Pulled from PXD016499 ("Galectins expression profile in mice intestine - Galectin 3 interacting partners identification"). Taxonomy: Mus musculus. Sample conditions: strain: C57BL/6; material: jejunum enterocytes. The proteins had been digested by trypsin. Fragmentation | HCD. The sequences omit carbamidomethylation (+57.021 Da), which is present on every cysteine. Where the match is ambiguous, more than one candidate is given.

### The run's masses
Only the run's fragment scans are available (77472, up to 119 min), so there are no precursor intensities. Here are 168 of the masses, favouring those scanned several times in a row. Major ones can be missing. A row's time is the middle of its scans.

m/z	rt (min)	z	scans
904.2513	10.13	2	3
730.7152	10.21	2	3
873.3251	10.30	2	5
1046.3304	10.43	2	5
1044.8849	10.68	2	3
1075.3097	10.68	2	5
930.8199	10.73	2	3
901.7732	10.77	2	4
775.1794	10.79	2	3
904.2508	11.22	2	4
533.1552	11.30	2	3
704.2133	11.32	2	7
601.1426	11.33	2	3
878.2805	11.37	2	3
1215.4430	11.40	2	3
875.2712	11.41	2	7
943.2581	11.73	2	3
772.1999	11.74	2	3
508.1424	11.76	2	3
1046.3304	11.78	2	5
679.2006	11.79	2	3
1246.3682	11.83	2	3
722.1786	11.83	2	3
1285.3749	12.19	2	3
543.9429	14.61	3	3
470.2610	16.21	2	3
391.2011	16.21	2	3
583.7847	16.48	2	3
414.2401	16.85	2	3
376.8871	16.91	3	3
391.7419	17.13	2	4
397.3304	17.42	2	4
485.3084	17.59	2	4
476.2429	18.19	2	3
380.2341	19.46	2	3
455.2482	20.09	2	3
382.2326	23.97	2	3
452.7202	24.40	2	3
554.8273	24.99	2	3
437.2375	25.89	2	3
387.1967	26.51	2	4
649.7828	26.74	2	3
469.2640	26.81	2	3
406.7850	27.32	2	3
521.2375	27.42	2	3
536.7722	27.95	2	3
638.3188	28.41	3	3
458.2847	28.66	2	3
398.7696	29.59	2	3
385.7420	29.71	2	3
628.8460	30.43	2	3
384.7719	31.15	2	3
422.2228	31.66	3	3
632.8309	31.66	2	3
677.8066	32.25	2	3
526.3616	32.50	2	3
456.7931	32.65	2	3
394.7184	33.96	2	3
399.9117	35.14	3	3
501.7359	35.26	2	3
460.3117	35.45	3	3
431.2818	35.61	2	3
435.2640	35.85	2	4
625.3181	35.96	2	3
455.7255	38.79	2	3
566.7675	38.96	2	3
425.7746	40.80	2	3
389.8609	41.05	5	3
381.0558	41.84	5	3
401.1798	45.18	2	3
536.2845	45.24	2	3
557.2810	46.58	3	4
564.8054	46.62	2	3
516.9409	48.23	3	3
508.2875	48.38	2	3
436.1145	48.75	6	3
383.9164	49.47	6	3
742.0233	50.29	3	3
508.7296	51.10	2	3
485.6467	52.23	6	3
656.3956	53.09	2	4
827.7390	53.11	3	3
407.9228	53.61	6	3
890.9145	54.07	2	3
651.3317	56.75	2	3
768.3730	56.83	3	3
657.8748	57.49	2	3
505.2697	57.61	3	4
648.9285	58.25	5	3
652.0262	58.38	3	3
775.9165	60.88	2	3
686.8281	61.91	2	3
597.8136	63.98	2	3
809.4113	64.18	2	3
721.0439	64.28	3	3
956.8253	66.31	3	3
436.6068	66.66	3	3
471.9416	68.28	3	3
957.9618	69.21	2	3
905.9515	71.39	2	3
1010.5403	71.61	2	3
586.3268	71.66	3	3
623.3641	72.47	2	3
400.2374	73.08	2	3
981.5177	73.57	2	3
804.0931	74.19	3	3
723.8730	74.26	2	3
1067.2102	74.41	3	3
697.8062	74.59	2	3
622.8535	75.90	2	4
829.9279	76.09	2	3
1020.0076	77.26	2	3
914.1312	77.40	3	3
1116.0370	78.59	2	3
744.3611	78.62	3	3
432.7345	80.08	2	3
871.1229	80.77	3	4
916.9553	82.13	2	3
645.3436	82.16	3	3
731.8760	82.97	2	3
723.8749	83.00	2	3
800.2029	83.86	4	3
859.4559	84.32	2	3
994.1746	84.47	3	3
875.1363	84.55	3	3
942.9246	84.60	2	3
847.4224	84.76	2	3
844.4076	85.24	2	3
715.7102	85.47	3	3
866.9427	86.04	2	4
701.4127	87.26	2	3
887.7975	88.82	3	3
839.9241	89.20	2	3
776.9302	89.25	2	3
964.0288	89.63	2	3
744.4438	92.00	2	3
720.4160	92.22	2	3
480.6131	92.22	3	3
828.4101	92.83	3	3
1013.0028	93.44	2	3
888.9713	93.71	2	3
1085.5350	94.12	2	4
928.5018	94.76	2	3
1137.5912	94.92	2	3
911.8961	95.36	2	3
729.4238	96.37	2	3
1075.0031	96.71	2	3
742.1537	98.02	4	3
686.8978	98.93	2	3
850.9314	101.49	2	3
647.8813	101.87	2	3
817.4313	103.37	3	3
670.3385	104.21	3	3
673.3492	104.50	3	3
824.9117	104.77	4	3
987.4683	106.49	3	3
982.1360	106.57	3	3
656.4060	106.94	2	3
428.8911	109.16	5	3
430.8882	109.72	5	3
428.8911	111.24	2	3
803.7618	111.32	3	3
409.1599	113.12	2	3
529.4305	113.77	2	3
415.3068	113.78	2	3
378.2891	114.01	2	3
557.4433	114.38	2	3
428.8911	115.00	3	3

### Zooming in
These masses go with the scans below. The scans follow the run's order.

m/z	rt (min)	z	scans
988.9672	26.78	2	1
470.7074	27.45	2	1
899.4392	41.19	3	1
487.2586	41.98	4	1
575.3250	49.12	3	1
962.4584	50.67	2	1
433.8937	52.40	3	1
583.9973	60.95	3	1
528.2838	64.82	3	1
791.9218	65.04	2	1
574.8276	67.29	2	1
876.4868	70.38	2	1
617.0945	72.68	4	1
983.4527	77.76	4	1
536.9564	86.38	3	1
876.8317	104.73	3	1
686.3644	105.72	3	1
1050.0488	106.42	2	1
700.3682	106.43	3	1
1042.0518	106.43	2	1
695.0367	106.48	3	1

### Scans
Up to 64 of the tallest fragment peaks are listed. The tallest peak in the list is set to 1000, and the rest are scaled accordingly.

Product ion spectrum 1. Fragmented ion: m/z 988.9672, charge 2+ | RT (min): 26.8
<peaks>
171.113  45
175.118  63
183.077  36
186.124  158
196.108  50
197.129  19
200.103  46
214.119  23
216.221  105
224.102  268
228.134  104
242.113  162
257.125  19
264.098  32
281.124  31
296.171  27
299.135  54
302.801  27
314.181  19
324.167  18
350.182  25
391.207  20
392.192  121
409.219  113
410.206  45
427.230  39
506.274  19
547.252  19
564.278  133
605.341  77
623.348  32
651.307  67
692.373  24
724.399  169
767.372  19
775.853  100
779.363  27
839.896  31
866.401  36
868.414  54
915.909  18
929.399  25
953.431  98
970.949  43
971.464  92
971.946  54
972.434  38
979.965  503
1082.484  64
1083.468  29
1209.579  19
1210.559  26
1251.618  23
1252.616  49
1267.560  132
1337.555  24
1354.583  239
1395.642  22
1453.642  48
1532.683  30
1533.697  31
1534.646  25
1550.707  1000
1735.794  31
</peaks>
Labelled peaks: y1 at 175.118, GK internal at 186.124, PV internal at 197.129, a2 at 214.119, b2-H2O at 224.102, b2 at 242.113, b3-H2O at 281.124, b3 at 299.135, QGK internal at 314.181, b4-H2O at 409.219, b4-NH3 at 410.206, b4 at 427.230, b5-H2O at 506.274, y4-NH3 at 547.252, y4 at 564.278, b6-H2O at 605.341, b6 at 623.348, y5 at 651.307, b7-H2O at 692.373, y14²⁺ at 775.853, y6 at 779.363, y15²⁺ at 839.896, y7 at 866.401, y16²⁺ at 868.414, y8 at 953.431, parent-H2O²⁺ at 979.965, y9 at 1082.484, y11 at 1267.560, y12-NH3 at 1337.555, y12 at 1354.583, b14-H2O at 1395.642, y13 at 1453.642, y14-H2O at 1532.683, y14-NH3 at 1533.697, y14 at 1550.707, y16 at 1735.794
Putative IDs:
1. [Acetyl]-AQGKPVSGQESSQSPYER	leaning

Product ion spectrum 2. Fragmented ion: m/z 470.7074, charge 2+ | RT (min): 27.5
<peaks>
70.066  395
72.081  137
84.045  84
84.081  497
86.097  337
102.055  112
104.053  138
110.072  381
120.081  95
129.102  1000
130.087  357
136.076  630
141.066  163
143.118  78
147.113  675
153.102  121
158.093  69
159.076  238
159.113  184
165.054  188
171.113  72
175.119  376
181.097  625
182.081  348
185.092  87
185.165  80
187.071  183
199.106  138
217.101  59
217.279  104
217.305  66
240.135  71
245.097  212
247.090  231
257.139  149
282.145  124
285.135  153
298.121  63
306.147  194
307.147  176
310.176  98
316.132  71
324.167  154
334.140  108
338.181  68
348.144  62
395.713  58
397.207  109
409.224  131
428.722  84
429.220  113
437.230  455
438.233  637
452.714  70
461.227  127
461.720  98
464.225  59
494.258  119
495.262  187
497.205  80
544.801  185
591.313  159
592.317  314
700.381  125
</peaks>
Labelled peaks: P immonium at 70.066, E-H2O immonium at 84.045, K-NH3 immonium at 84.081, E immonium at 102.055, M immonium at 104.053, Y immonium at 136.076, a2 at 159.076, y1 at 182.081, b2 at 187.071, y4 at 497.205
Putative IDs:
1. GEEKPSMY	doubtful

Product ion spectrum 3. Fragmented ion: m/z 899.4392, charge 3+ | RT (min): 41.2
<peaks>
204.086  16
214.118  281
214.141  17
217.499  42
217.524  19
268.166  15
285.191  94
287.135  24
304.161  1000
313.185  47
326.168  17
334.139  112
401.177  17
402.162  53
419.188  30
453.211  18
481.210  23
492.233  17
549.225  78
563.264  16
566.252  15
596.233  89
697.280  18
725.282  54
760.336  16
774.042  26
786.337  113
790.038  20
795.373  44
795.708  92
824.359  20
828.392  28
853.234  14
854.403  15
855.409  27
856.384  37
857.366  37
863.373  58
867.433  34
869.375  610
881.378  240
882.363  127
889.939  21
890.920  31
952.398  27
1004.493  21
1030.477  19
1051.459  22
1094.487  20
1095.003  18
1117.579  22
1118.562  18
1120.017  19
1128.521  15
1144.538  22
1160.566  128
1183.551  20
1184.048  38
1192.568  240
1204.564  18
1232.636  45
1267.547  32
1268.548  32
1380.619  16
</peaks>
Labelled peaks: b3 at 214.118, a4 at 285.191, b4 at 313.185, y4 at 492.233, y5 at 563.264, y7 at 824.359, y21³⁺ at 828.392, y8 at 952.398, y9 at 1051.459, y18²⁺ at 1094.487, y20-H2O²⁺ at 1183.551, y20-NH3²⁺ at 1184.048, y20²⁺ at 1192.568, y11 at 1267.547, y11 isotope at 1268.548, y12 at 1380.619
Putative IDs:
1. AAAVPVEFKEHHLSEVQNM[Oxidation]ASEEK	fairly confident

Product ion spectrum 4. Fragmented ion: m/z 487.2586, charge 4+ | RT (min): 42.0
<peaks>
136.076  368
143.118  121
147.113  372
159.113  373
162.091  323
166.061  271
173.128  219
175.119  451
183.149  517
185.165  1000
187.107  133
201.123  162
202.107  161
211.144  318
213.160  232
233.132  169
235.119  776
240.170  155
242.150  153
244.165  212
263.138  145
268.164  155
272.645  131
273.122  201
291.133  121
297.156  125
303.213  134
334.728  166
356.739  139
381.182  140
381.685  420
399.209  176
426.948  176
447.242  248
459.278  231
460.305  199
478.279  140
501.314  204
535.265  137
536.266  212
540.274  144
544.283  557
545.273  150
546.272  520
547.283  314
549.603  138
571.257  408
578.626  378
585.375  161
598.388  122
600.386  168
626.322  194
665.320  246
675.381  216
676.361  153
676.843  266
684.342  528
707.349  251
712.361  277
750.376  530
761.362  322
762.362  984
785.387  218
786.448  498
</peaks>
Labelled peaks: y1 at 147.113, a2 at 185.165, b2 at 213.160, y2 at 303.213, y7²⁺ at 447.242, y9²⁺ at 540.274, y14³⁺ at 546.272, y4 at 547.283, y15³⁺ at 578.626, y11²⁺ at 626.322, y5 at 675.381, y12²⁺ at 676.843, y13²⁺ at 750.376
Putative IDs:
1. VIPHFTATADAFKEDRK	confident

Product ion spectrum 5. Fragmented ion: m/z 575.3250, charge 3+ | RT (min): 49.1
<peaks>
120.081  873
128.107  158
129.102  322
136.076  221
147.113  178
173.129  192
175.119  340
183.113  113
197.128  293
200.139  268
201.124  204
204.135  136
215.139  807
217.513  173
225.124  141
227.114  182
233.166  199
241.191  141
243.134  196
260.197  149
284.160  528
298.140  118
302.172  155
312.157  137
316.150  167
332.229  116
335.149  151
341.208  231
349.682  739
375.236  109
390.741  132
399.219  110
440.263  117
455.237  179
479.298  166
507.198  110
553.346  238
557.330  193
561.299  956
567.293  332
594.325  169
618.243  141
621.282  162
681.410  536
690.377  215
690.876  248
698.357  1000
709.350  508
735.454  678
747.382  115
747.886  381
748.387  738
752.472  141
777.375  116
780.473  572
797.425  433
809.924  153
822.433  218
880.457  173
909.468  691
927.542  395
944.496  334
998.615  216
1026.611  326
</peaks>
Labelled peaks: F immonium at 120.081, SL-CO internal at 173.129, y1 at 175.119, SL-H2O internal at 183.113, PV internal at 197.128, SL internal at 201.124, b2-NH3 at 227.114, b6²⁺ at 341.208, y6²⁺ at 349.682, y3 at 375.236, b7²⁺ at 390.741, y7²⁺ at 399.219, b4 at 440.263, b5 at 553.346, y5 at 561.299, b6 at 681.410, y6 at 698.357, b7 at 780.473, y7 at 797.425, b8 at 927.542, y8 at 944.496, a9 at 998.615, b9 at 1026.611
Putative IDs:
1. SRPVLQVFVHGESLR	confident
Further peaks fit a co-eluting peptide: ELSLDDFKGK/2 at m/z 576.30, with y1 at 147.113, y2 at 204.135, b2 at 243.134, y3 at 332.229, y4 at 479.298, y5 at 594.325, y6 at 709.350, y7 at 822.433, y8 at 909.468

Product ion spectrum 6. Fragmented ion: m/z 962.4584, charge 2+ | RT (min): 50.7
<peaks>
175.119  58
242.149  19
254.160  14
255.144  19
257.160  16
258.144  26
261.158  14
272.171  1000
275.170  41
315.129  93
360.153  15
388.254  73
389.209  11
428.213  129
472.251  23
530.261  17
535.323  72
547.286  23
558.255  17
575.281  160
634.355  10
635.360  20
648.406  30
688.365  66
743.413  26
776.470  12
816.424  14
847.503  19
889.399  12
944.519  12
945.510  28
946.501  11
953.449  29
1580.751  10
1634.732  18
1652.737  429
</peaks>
Labelled peaks: y1 at 175.119, y2-H2O at 254.160, y2-NH3 at 255.144, VTG internal at 258.144, y2 at 272.171, b3-H2O at 360.153, DTVR internal at 472.251, y6 at 743.413, parent-H2O²⁺ at 953.449, b16-H2O at 1634.732, b16 at 1652.737
Putative IDs:
1. [Acetyl]-FSTVTGESGSADTVRDPR	doubtful

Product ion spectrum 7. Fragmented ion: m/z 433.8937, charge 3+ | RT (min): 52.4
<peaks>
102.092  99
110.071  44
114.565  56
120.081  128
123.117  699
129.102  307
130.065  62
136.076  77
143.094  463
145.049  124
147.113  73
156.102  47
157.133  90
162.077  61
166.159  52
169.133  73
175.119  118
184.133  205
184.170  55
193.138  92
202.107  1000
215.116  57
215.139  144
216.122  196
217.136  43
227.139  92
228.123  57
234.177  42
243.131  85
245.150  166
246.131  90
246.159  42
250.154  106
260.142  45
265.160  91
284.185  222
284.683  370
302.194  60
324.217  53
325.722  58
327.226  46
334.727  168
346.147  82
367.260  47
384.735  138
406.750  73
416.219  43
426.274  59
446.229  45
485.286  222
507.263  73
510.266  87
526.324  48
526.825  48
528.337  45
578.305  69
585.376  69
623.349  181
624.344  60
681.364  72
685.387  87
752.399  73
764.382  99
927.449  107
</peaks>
Labelled peaks: F immonium at 120.081, Y immonium at 136.076, y1 at 175.119, a2 at 217.136, y2 at 246.159, y4 at 507.263, y5 at 578.305, y6 at 764.382, y7 at 927.449
Putative IDs:
1. IMKYWANFAR	fairly confident

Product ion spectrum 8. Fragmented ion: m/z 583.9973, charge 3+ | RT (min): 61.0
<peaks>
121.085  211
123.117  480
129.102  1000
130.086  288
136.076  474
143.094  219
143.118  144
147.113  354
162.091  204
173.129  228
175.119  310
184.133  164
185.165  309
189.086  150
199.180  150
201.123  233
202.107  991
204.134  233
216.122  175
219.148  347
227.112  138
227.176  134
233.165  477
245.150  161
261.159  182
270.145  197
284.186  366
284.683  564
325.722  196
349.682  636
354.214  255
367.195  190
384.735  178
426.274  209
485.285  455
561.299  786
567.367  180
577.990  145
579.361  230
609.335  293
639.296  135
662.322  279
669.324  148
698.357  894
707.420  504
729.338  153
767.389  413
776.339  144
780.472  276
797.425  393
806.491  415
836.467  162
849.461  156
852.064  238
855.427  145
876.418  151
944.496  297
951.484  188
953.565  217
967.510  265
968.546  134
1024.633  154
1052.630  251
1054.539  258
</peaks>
Labelled peaks: nothing assigned
Putative IDs: no reliable match

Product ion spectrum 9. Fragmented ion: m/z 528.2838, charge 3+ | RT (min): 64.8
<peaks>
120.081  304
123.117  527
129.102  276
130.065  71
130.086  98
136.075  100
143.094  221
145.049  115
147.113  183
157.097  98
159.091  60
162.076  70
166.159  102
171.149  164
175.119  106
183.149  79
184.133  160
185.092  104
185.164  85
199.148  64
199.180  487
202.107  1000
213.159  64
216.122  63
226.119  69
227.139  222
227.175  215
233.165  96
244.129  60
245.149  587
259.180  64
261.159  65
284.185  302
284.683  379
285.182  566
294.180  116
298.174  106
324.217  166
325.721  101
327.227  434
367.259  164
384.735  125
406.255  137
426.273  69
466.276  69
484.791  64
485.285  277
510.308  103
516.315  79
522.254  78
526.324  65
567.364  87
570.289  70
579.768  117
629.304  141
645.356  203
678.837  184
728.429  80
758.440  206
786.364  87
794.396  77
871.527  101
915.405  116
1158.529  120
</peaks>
Labelled peaks: F immonium at 120.081, y1-H2O at 129.102, y1-NH3 at 130.086, y1 at 147.113, a2 at 199.180, b2 at 227.175, y2 at 294.180, y8²⁺ at 522.254, y4 at 570.289, y9²⁺ at 579.768, y10²⁺ at 629.304, y11²⁺ at 678.837, y6 at 786.364, y7 at 915.405, y9 at 1158.529
Putative IDs:
1. LLVVDKETDEFFK	confident
Further peaks fit a co-eluting peptide: SPLLEIVER/2 at m/z 528.31, with y1 at 175.119, b2 at 185.092, b3 at 298.174, y4 at 516.315, y5 at 645.356, y6 at 758.440, y7 at 871.527

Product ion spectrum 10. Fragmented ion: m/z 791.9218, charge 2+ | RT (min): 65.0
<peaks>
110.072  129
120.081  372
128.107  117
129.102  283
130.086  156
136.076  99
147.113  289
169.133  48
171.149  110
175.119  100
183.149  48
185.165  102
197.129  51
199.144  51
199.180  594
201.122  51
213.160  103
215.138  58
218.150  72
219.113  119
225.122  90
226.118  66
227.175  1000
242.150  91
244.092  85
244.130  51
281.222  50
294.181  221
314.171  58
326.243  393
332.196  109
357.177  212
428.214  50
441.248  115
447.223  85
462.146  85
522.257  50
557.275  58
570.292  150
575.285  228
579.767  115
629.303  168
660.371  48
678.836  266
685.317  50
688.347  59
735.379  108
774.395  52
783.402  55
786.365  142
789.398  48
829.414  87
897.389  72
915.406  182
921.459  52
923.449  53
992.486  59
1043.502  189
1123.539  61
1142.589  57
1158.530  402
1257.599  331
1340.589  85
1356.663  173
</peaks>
The same neutral mass as scan 9, at another charge and at about the same time. Shared peaks include that scan's y4, y6, y7, y8²⁺, y9, y9²⁺, y10²⁺ and y11²⁺.
Labelled peaks: F immonium at 120.081, y1-H2O at 129.102, y1-NH3 at 130.086, y1 at 147.113, VV-CO internal at 171.149, LV-CO internal at 185.165, VV internal at 199.144, a2 at 199.180, LV internal at 213.160, b2 at 227.175, DK internal at 244.130, y2 at 294.181, VVD internal at 314.171, b3 at 326.243, y3 at 441.248, y8²⁺ at 522.257, y4 at 570.292, y9²⁺ at 579.767, y10²⁺ at 629.303, y11²⁺ at 678.836, y5 at 685.317, y12²⁺ at 735.379, parent-NH3²⁺ at 783.402, y6 at 786.365, y7-H2O at 897.389, y7 at 915.406, y8 at 1043.502, b10 at 1142.589, y9 at 1158.530, y10 at 1257.599, y11 at 1356.663
Putative IDs:
1. LLVVDKETDEFFK	confident

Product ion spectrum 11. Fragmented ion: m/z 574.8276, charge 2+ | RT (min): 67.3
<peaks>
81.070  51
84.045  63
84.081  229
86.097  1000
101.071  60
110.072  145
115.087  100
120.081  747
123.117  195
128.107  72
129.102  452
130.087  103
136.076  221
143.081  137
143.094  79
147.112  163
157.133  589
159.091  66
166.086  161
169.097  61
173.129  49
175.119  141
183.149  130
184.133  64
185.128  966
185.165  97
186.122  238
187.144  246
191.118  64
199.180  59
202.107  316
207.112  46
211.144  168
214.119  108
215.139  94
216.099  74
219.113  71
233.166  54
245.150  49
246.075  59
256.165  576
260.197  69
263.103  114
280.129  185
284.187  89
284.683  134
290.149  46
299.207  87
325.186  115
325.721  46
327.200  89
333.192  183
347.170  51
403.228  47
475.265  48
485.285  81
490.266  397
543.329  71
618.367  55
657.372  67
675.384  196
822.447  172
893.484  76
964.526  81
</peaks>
Labelled peaks: K-NH3 immonium at 84.081, L/I immonium at 86.097, AA-CO internal at 115.087, F immonium at 120.081, AA internal at 143.081, a2 at 157.133, y1 at 166.086, PI-CO internal at 183.149, b2 at 185.128, GK internal at 186.122, AF-CO internal at 191.118, PI internal at 211.144, AAA internal at 214.119, AF internal at 219.113, b3 at 256.165, y2-NH3 at 263.103, y2 at 280.129, AAF internal at 290.149, a4 at 299.207, PIN internal at 325.186, b4 at 327.200, FGK internal at 333.192, AAFG internal at 347.170, y4 at 490.266, y5 at 618.367, y6 at 675.384, y7 at 822.447, y8 at 893.484, y9 at 964.526
Putative IDs:
1. LAAAFGKPINF	confident

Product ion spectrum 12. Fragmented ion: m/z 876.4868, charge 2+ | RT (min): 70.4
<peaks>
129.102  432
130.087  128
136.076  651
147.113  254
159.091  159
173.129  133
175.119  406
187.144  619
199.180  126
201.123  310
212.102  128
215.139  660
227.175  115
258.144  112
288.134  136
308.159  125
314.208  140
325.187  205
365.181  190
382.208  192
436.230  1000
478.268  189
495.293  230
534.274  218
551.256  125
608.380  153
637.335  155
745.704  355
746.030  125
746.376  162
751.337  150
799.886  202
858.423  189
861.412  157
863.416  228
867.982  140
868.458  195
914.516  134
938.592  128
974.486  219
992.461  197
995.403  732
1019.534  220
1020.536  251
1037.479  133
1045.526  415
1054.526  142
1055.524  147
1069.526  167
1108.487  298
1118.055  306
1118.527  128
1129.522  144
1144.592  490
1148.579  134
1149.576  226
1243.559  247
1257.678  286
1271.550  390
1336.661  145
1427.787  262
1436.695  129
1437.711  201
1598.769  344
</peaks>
Labelled peaks: y1 at 175.119, b2 at 212.102, b3-NH3 at 308.159, b3 at 325.187, b4-NH3 at 365.181, b4 at 382.208, b5-NH3 at 478.268, b5 at 495.293, b6 at 608.380, y6 at 746.376, y7 at 861.412, parent-NH3²⁺ at 867.982, y8 at 974.486, y9 at 1045.526, y10 at 1144.592, y11 at 1257.678, y13 at 1427.787
Putative IDs:
1. NPLGLIVALDENKEAR	confident
Further peaks fit a co-eluting peptide: RSESYQEDIYPPTAAAQPSLTAHEWLSGMNR/4 at m/z 877.17, with b6 at 751.337, y7 at 863.416, y8 at 992.461, b8 at 995.403, b9 at 1108.487, y9 at 1129.522, b10 at 1271.550, y14 at 1598.769

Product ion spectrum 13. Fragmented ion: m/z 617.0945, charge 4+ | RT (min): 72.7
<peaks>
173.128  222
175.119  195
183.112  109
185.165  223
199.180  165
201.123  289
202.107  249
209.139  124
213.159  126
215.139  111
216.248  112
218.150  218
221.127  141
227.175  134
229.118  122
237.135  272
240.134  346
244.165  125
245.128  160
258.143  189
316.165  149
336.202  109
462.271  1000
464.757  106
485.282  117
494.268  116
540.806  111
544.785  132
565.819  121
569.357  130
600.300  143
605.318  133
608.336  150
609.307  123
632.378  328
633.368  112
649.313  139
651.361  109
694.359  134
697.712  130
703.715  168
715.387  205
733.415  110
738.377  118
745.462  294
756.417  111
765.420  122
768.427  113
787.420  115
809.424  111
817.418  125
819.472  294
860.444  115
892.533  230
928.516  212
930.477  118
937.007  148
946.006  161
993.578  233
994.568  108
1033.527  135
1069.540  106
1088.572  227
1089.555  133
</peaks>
Labelled peaks: y3²⁺ at 183.112, y2-NH3 at 201.123, y2 at 218.150, b3-H2O at 240.134, b3 at 258.143, PFA internal at 316.165, VHV internal at 336.202, y4 at 462.271, b5 at 494.268, y10²⁺ at 565.819, y6 at 632.378, y19³⁺ at 703.715, y7 at 745.462, y14-NH3²⁺ at 756.417, b15²⁺ at 787.420, y8 at 892.533, y17-NH3²⁺ at 928.516, y17²⁺ at 937.007, b18²⁺ at 946.006, y9 at 993.578
Putative IDs:
1. GSLVHVKDTDIAVHTFLGIPFAK	confident

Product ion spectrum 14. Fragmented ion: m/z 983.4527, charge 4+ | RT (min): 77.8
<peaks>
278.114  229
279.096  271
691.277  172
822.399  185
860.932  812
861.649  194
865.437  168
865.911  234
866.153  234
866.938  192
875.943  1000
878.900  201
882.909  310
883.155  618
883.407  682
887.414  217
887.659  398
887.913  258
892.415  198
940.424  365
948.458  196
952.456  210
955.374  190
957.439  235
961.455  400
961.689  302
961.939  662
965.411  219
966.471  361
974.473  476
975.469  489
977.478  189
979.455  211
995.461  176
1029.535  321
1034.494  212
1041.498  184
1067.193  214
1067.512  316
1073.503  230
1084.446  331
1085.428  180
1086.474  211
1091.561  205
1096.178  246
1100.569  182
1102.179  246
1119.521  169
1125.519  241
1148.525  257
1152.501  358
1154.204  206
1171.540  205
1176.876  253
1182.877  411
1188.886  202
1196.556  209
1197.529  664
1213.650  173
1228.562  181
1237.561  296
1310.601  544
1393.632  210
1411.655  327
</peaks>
Labelled peaks: b2 at 279.096, b6 at 691.277, b9 at 1084.446, y12 at 1152.501, b33³⁺ at 1188.886, y23²⁺ at 1196.556, b10 at 1197.529, b11 at 1310.601, b12-H2O at 1393.632, b12 at 1411.655
Putative IDs:
1. DYFGAHTYELLTKPGEFIHTNWTGHGGSVSSSSYNA	fairly confident

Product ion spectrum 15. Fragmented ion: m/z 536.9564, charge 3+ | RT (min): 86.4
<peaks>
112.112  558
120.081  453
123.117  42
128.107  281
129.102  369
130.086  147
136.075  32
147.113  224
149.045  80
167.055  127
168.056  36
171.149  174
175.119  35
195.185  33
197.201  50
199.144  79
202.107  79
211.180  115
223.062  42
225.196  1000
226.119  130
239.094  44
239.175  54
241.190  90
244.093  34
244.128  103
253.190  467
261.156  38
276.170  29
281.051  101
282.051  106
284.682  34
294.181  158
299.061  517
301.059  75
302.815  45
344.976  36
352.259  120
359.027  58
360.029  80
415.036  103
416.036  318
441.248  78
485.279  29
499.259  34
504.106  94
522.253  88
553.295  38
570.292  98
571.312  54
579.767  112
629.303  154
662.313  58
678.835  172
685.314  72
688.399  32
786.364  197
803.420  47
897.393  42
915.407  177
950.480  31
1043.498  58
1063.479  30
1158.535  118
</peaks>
Against scan 9, the neutral mass is about 26.02 Da heavier. Recurring here: scan 9's y4, y6, y7, y8²⁺, y9, y9²⁺, y10²⁺ and y11²⁺. Moved by the same mass: scan 9's b2 to 253.190.
Labelled peaks: a1 at 112.112, F immonium at 120.081, y1-H2O at 129.102, y1-NH3 at 130.086, y1 at 147.113, VV-CO internal at 171.149, VV internal at 199.144, a2 at 225.196, DK internal at 244.128, b2 at 253.190, y2-H2O at 276.170, y2 at 294.181, b3 at 352.259, y3 at 441.248, y8²⁺ at 522.253, y4 at 570.292, y9²⁺ at 579.767, y10²⁺ at 629.303, y11²⁺ at 678.835, y5 at 685.314, y6 at 786.364, y7-H2O at 897.393, y7 at 915.407, y8 at 1043.498, y9 at 1158.535
Putative IDs:
1. [Delta:H(2)C(2)]-LLVVDKETDEFFK	fairly confident

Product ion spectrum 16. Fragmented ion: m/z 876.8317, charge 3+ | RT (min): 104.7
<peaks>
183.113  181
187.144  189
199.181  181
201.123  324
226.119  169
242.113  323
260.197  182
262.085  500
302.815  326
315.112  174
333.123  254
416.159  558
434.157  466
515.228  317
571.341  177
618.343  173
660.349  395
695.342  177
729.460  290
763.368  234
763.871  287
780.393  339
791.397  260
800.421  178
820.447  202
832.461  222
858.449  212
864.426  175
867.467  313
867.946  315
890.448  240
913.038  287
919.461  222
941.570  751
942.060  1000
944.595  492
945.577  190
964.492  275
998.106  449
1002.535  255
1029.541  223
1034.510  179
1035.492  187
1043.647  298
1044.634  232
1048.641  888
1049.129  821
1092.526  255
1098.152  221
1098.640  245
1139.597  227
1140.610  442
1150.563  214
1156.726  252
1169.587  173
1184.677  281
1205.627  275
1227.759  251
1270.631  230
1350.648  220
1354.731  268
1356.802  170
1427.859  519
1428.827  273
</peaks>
Labelled peaks: b2 at 262.085, b3-H2O at 315.112, b3 at 333.123, b4-H2O at 416.159, b5-H2O at 515.228, y7 at 729.460, y18²⁺ at 913.038, y19²⁺ at 941.570, y9 at 944.595, y20²⁺ at 998.106, y10 at 1043.647, y21²⁺ at 1048.641, y22²⁺ at 1098.152, y11 at 1156.726, y12 at 1227.759, y13 at 1356.802, y14 at 1427.859
Putative IDs:
1. TCATVTIGGINIAEALVSKGLATVIR	confident

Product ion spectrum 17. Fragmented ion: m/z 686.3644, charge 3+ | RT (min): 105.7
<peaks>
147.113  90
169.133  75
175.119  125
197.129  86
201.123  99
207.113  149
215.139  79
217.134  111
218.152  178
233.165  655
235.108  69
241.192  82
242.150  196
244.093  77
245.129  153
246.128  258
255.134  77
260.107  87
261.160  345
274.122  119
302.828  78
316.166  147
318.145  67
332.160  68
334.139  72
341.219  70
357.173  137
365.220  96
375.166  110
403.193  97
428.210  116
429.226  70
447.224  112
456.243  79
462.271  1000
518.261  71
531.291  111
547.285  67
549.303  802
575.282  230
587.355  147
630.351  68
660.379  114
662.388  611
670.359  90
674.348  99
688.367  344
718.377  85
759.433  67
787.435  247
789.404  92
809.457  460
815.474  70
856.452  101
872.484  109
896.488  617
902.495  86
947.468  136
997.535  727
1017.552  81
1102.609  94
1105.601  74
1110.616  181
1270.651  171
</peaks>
Labelled peaks: y1 at 147.113, IT-H2O internal at 197.129, y2-NH3 at 201.123, SF-CO internal at 207.113, IT internal at 215.139, PF-CO internal at 217.134, y2 at 218.152, a2 at 233.165, SF internal at 235.108, AGL internal at 242.150, DAG internal at 244.093, PF internal at 245.129, CI-CO internal at 246.128, VC internal at 260.107, b2 at 261.160, CI internal at 274.122, PFA internal at 316.166, SPF internal at 332.160, FAD internal at 334.139, AGLV internal at 341.219, y3 at 365.220, b4 at 447.224, y4 at 462.271, b5 at 518.261, y5-H2O at 531.291, a6 at 547.285, y5 at 549.303, b6 at 575.282, y6 at 662.388, b7-H2O at 670.359, b7 at 688.367, b8 at 787.435, y7 at 809.457, y8 at 896.488, b9 at 947.468, y9 at 997.535, y10 at 1110.616, y11 at 1270.651
Putative IDs:
1. LFADAGLVCITSFISPFAK	confident

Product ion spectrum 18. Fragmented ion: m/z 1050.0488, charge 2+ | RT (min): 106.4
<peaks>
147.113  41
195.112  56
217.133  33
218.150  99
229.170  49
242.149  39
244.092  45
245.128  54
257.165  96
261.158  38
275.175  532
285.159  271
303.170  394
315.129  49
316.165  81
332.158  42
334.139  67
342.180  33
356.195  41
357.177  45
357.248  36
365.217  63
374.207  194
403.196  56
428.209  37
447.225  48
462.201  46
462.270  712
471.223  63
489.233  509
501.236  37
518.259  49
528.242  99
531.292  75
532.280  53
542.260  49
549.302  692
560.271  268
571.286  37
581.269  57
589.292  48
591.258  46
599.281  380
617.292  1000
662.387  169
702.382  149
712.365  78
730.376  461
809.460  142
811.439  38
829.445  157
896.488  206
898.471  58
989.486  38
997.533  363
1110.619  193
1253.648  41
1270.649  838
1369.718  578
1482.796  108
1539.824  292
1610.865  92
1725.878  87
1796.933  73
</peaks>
Labelled peaks: y1 at 147.113, PF-CO internal at 217.133, y2 at 218.150, AGL internal at 242.149, DAG internal at 244.092, PF internal at 245.128, FI internal at 261.158, a2 at 275.175, b2-H2O at 285.159, b2 at 303.170, ADAG internal at 315.129, PFA internal at 316.165, SPF internal at 332.158, FAD internal at 334.139, b3-H2O at 356.195, DAGL internal at 357.177, y3 at 365.217, b3 at 374.207, SPFA internal at 403.196, CITS internal at 462.201, y4 at 462.270, b4-H2O at 471.223, b4 at 489.233, y5-H2O at 531.292, y5-NH3 at 532.280, b5-H2O at 542.260, y5 at 549.302, b5 at 560.271, b6-H2O at 599.281, b6 at 617.292, y6 at 662.387, a7 at 702.382, b7-H2O at 712.365, b7 at 730.376, y7 at 809.460, b8-H2O at 811.439, b8 at 829.445, y8 at 896.488, y9 at 997.533, y10 at 1110.619, y11 at 1270.649, y12 at 1369.718, y13 at 1482.796, y14 at 1539.824, y15 at 1610.865, y16 at 1725.878, y17 at 1796.933
Putative IDs:
1. [Acetyl]-LFADAGLVCITSFISPFAK	tentative

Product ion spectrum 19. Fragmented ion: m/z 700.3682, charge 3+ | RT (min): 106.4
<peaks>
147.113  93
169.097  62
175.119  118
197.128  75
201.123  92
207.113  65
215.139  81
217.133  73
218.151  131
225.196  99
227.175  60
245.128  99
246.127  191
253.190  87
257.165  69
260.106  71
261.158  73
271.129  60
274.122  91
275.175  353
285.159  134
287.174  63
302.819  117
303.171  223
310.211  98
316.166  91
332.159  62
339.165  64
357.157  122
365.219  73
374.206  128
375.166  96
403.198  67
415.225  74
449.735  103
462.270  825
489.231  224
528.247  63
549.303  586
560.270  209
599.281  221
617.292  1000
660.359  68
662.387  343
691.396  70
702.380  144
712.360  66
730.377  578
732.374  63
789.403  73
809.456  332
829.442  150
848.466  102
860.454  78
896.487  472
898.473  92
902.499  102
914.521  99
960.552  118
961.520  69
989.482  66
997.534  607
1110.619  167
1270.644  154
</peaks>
Against scan 17, this peptide measures about 42.01 Da heavier. Recurring here: scan 17's y4, y5, y6, y7, y8, y9, y10 and y11. Shifted by that mass: scan 17's b2 to 303.171, b4 to 489.231, b5 to 560.270, b6 to 617.292, b7 to 730.377.
Labelled peaks: y1 at 147.113, IT-H2O internal at 197.128, y2-NH3 at 201.123, IT internal at 215.139, PF-CO internal at 217.133, y2 at 218.151, PF internal at 245.128, CI-CO internal at 246.127, VC internal at 260.106, FI internal at 261.158, CI internal at 274.122, a2 at 275.175, b2-H2O at 285.159, b2 at 303.171, PFA internal at 316.166, SPF internal at 332.159, y3 at 365.219, b3 at 374.206, SPFA internal at 403.198, y4 at 462.270, b4 at 489.231, y5 at 549.303, b5 at 560.270, b6-H2O at 599.281, b6 at 617.292, y6 at 662.387, a7 at 702.380, b7-H2O at 712.360, b7 at 730.377, y7 at 809.456, b8 at 829.442, y8 at 896.487, b9 at 989.482, y9 at 997.534, y10 at 1110.619, y11 at 1270.644
Putative IDs:
1. [Acetyl]-LFADAGLVCITSFISPFAK	fairly confident

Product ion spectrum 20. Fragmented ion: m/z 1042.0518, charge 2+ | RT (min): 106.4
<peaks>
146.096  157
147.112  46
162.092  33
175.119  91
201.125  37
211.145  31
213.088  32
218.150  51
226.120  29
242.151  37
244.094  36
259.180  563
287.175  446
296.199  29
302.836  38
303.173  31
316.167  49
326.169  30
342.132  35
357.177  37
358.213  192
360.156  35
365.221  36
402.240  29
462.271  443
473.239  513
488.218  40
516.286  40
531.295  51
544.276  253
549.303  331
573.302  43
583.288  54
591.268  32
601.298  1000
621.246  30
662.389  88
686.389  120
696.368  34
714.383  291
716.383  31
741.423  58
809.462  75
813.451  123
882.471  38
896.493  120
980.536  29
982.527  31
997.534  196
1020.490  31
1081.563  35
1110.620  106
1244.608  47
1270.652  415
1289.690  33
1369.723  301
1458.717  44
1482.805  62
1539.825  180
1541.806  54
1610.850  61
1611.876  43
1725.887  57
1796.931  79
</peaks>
Compared with scan 17, the neutral mass is about 26.02 Da heavier. Shared peaks include scan 17's y4, y5, y6, y7, y8, y9, y10 and y11. Moved by the same mass: that scan's b2 to 287.175, b4 to 473.239, b5 to 544.276, b6 to 601.298, b7 to 714.383.
Labelled peaks: y1 at 147.112, y2-NH3 at 201.125, y2 at 218.150, AGL internal at 242.151, DAG internal at 244.094, a2 at 259.180, b2 at 287.175, PFA internal at 316.167, DAGL internal at 357.177, b3 at 358.213, y3 at 365.221, y4 at 462.271, b4 at 473.239, a5 at 516.286, y5-H2O at 531.295, b5 at 544.276, y5 at 549.303, a6 at 573.302, b6-H2O at 583.288, b6 at 601.298, y6 at 662.389, a7 at 686.389, b7-H2O at 696.368, b7 at 714.383, y7 at 809.462, b8 at 813.451, y8 at 896.493, y9 at 997.534, y10 at 1110.620, y11 at 1270.652, y12 at 1369.723, y13 at 1482.805, y14 at 1539.825, y15 at 1610.850, y16 at 1725.887, y17 at 1796.931
Putative IDs:
1. [Delta:H(2)C(2)]-LFADAGLVCITSFISPFAK	fairly confident

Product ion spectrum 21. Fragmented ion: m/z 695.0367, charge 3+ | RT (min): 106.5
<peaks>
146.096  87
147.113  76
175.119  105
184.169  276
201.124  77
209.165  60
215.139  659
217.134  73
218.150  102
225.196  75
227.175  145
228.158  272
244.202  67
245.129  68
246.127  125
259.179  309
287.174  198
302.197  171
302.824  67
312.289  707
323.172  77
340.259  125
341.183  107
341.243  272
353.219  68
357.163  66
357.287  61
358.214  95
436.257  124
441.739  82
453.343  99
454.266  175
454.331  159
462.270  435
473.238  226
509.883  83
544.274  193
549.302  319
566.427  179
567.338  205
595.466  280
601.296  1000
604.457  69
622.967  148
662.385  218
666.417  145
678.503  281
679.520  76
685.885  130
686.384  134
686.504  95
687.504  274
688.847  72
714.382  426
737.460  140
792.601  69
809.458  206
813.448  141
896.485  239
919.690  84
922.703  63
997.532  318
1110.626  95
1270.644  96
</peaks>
The same neutral mass as scan 20, at another charge and at about the same time. Recurring here: that scan's y4, y5, y6, y7, y8, y9, y10 and y11.
Labelled peaks: y1 at 147.113, y2-NH3 at 201.124, IT internal at 215.139, PF-CO internal at 217.134, y2 at 218.150, PF internal at 245.129, a2 at 259.179, b2 at 287.174, b3 at 358.214, y4 at 462.270, b4 at 473.238, b5 at 544.274, y5 at 549.302, b6 at 601.296, y6 at 662.385, a7 at 686.384, b7 at 714.382, y7 at 809.458, b8 at 813.448, y8 at 896.485, y9 at 997.532, y10 at 1110.626, y11 at 1270.644
Putative IDs:
1. [Delta:H(2)C(2)]-LFADAGLVCITSFISPFAK	fairly confident

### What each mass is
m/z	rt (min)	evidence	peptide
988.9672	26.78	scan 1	[Acetyl]-AQGKPVSGQESSQSPYER (uncertain)
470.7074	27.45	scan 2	GEEKPSMY (only a guess)
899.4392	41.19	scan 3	AAAVPVEFKEHHLSEVQNM[Oxidation]ASEEK
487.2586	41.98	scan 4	VIPHFTATADAFKEDRK
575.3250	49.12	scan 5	SRPVLQVFVHGESLR
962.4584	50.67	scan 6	[Acetyl]-FSTVTGESGSADTVRDPR (only a guess)
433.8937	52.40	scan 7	IMKYWANFAR
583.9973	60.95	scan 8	unknown
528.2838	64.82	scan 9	LLVVDKETDEFFK
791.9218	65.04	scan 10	LLVVDKETDEFFK
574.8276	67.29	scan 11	LAAAFGKPINF
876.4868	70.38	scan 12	NPLGLIVALDENKEAR
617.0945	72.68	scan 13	GSLVHVKDTDIAVHTFLGIPFAK
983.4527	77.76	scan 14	DYFGAHTYELLTKPGEFIHTNWTGHGGSVSSSSYNA
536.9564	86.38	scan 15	[Delta:H(2)C(2)]-LLVVDKETDEFFK
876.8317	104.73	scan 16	TCATVTIGGINIAEALVSKGLATVIR
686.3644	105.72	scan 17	LFADAGLVCITSFISPFAK
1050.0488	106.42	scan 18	[Acetyl]-LFADAGLVCITSFISPFAK (only a guess)
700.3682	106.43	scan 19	[Acetyl]-LFADAGLVCITSFISPFAK
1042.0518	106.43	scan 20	[Delta:H(2)C(2)]-LFADAGLVCITSFISPFAK
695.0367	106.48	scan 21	[Delta:H(2)C(2)]-LFADAGLVCITSFISPFAK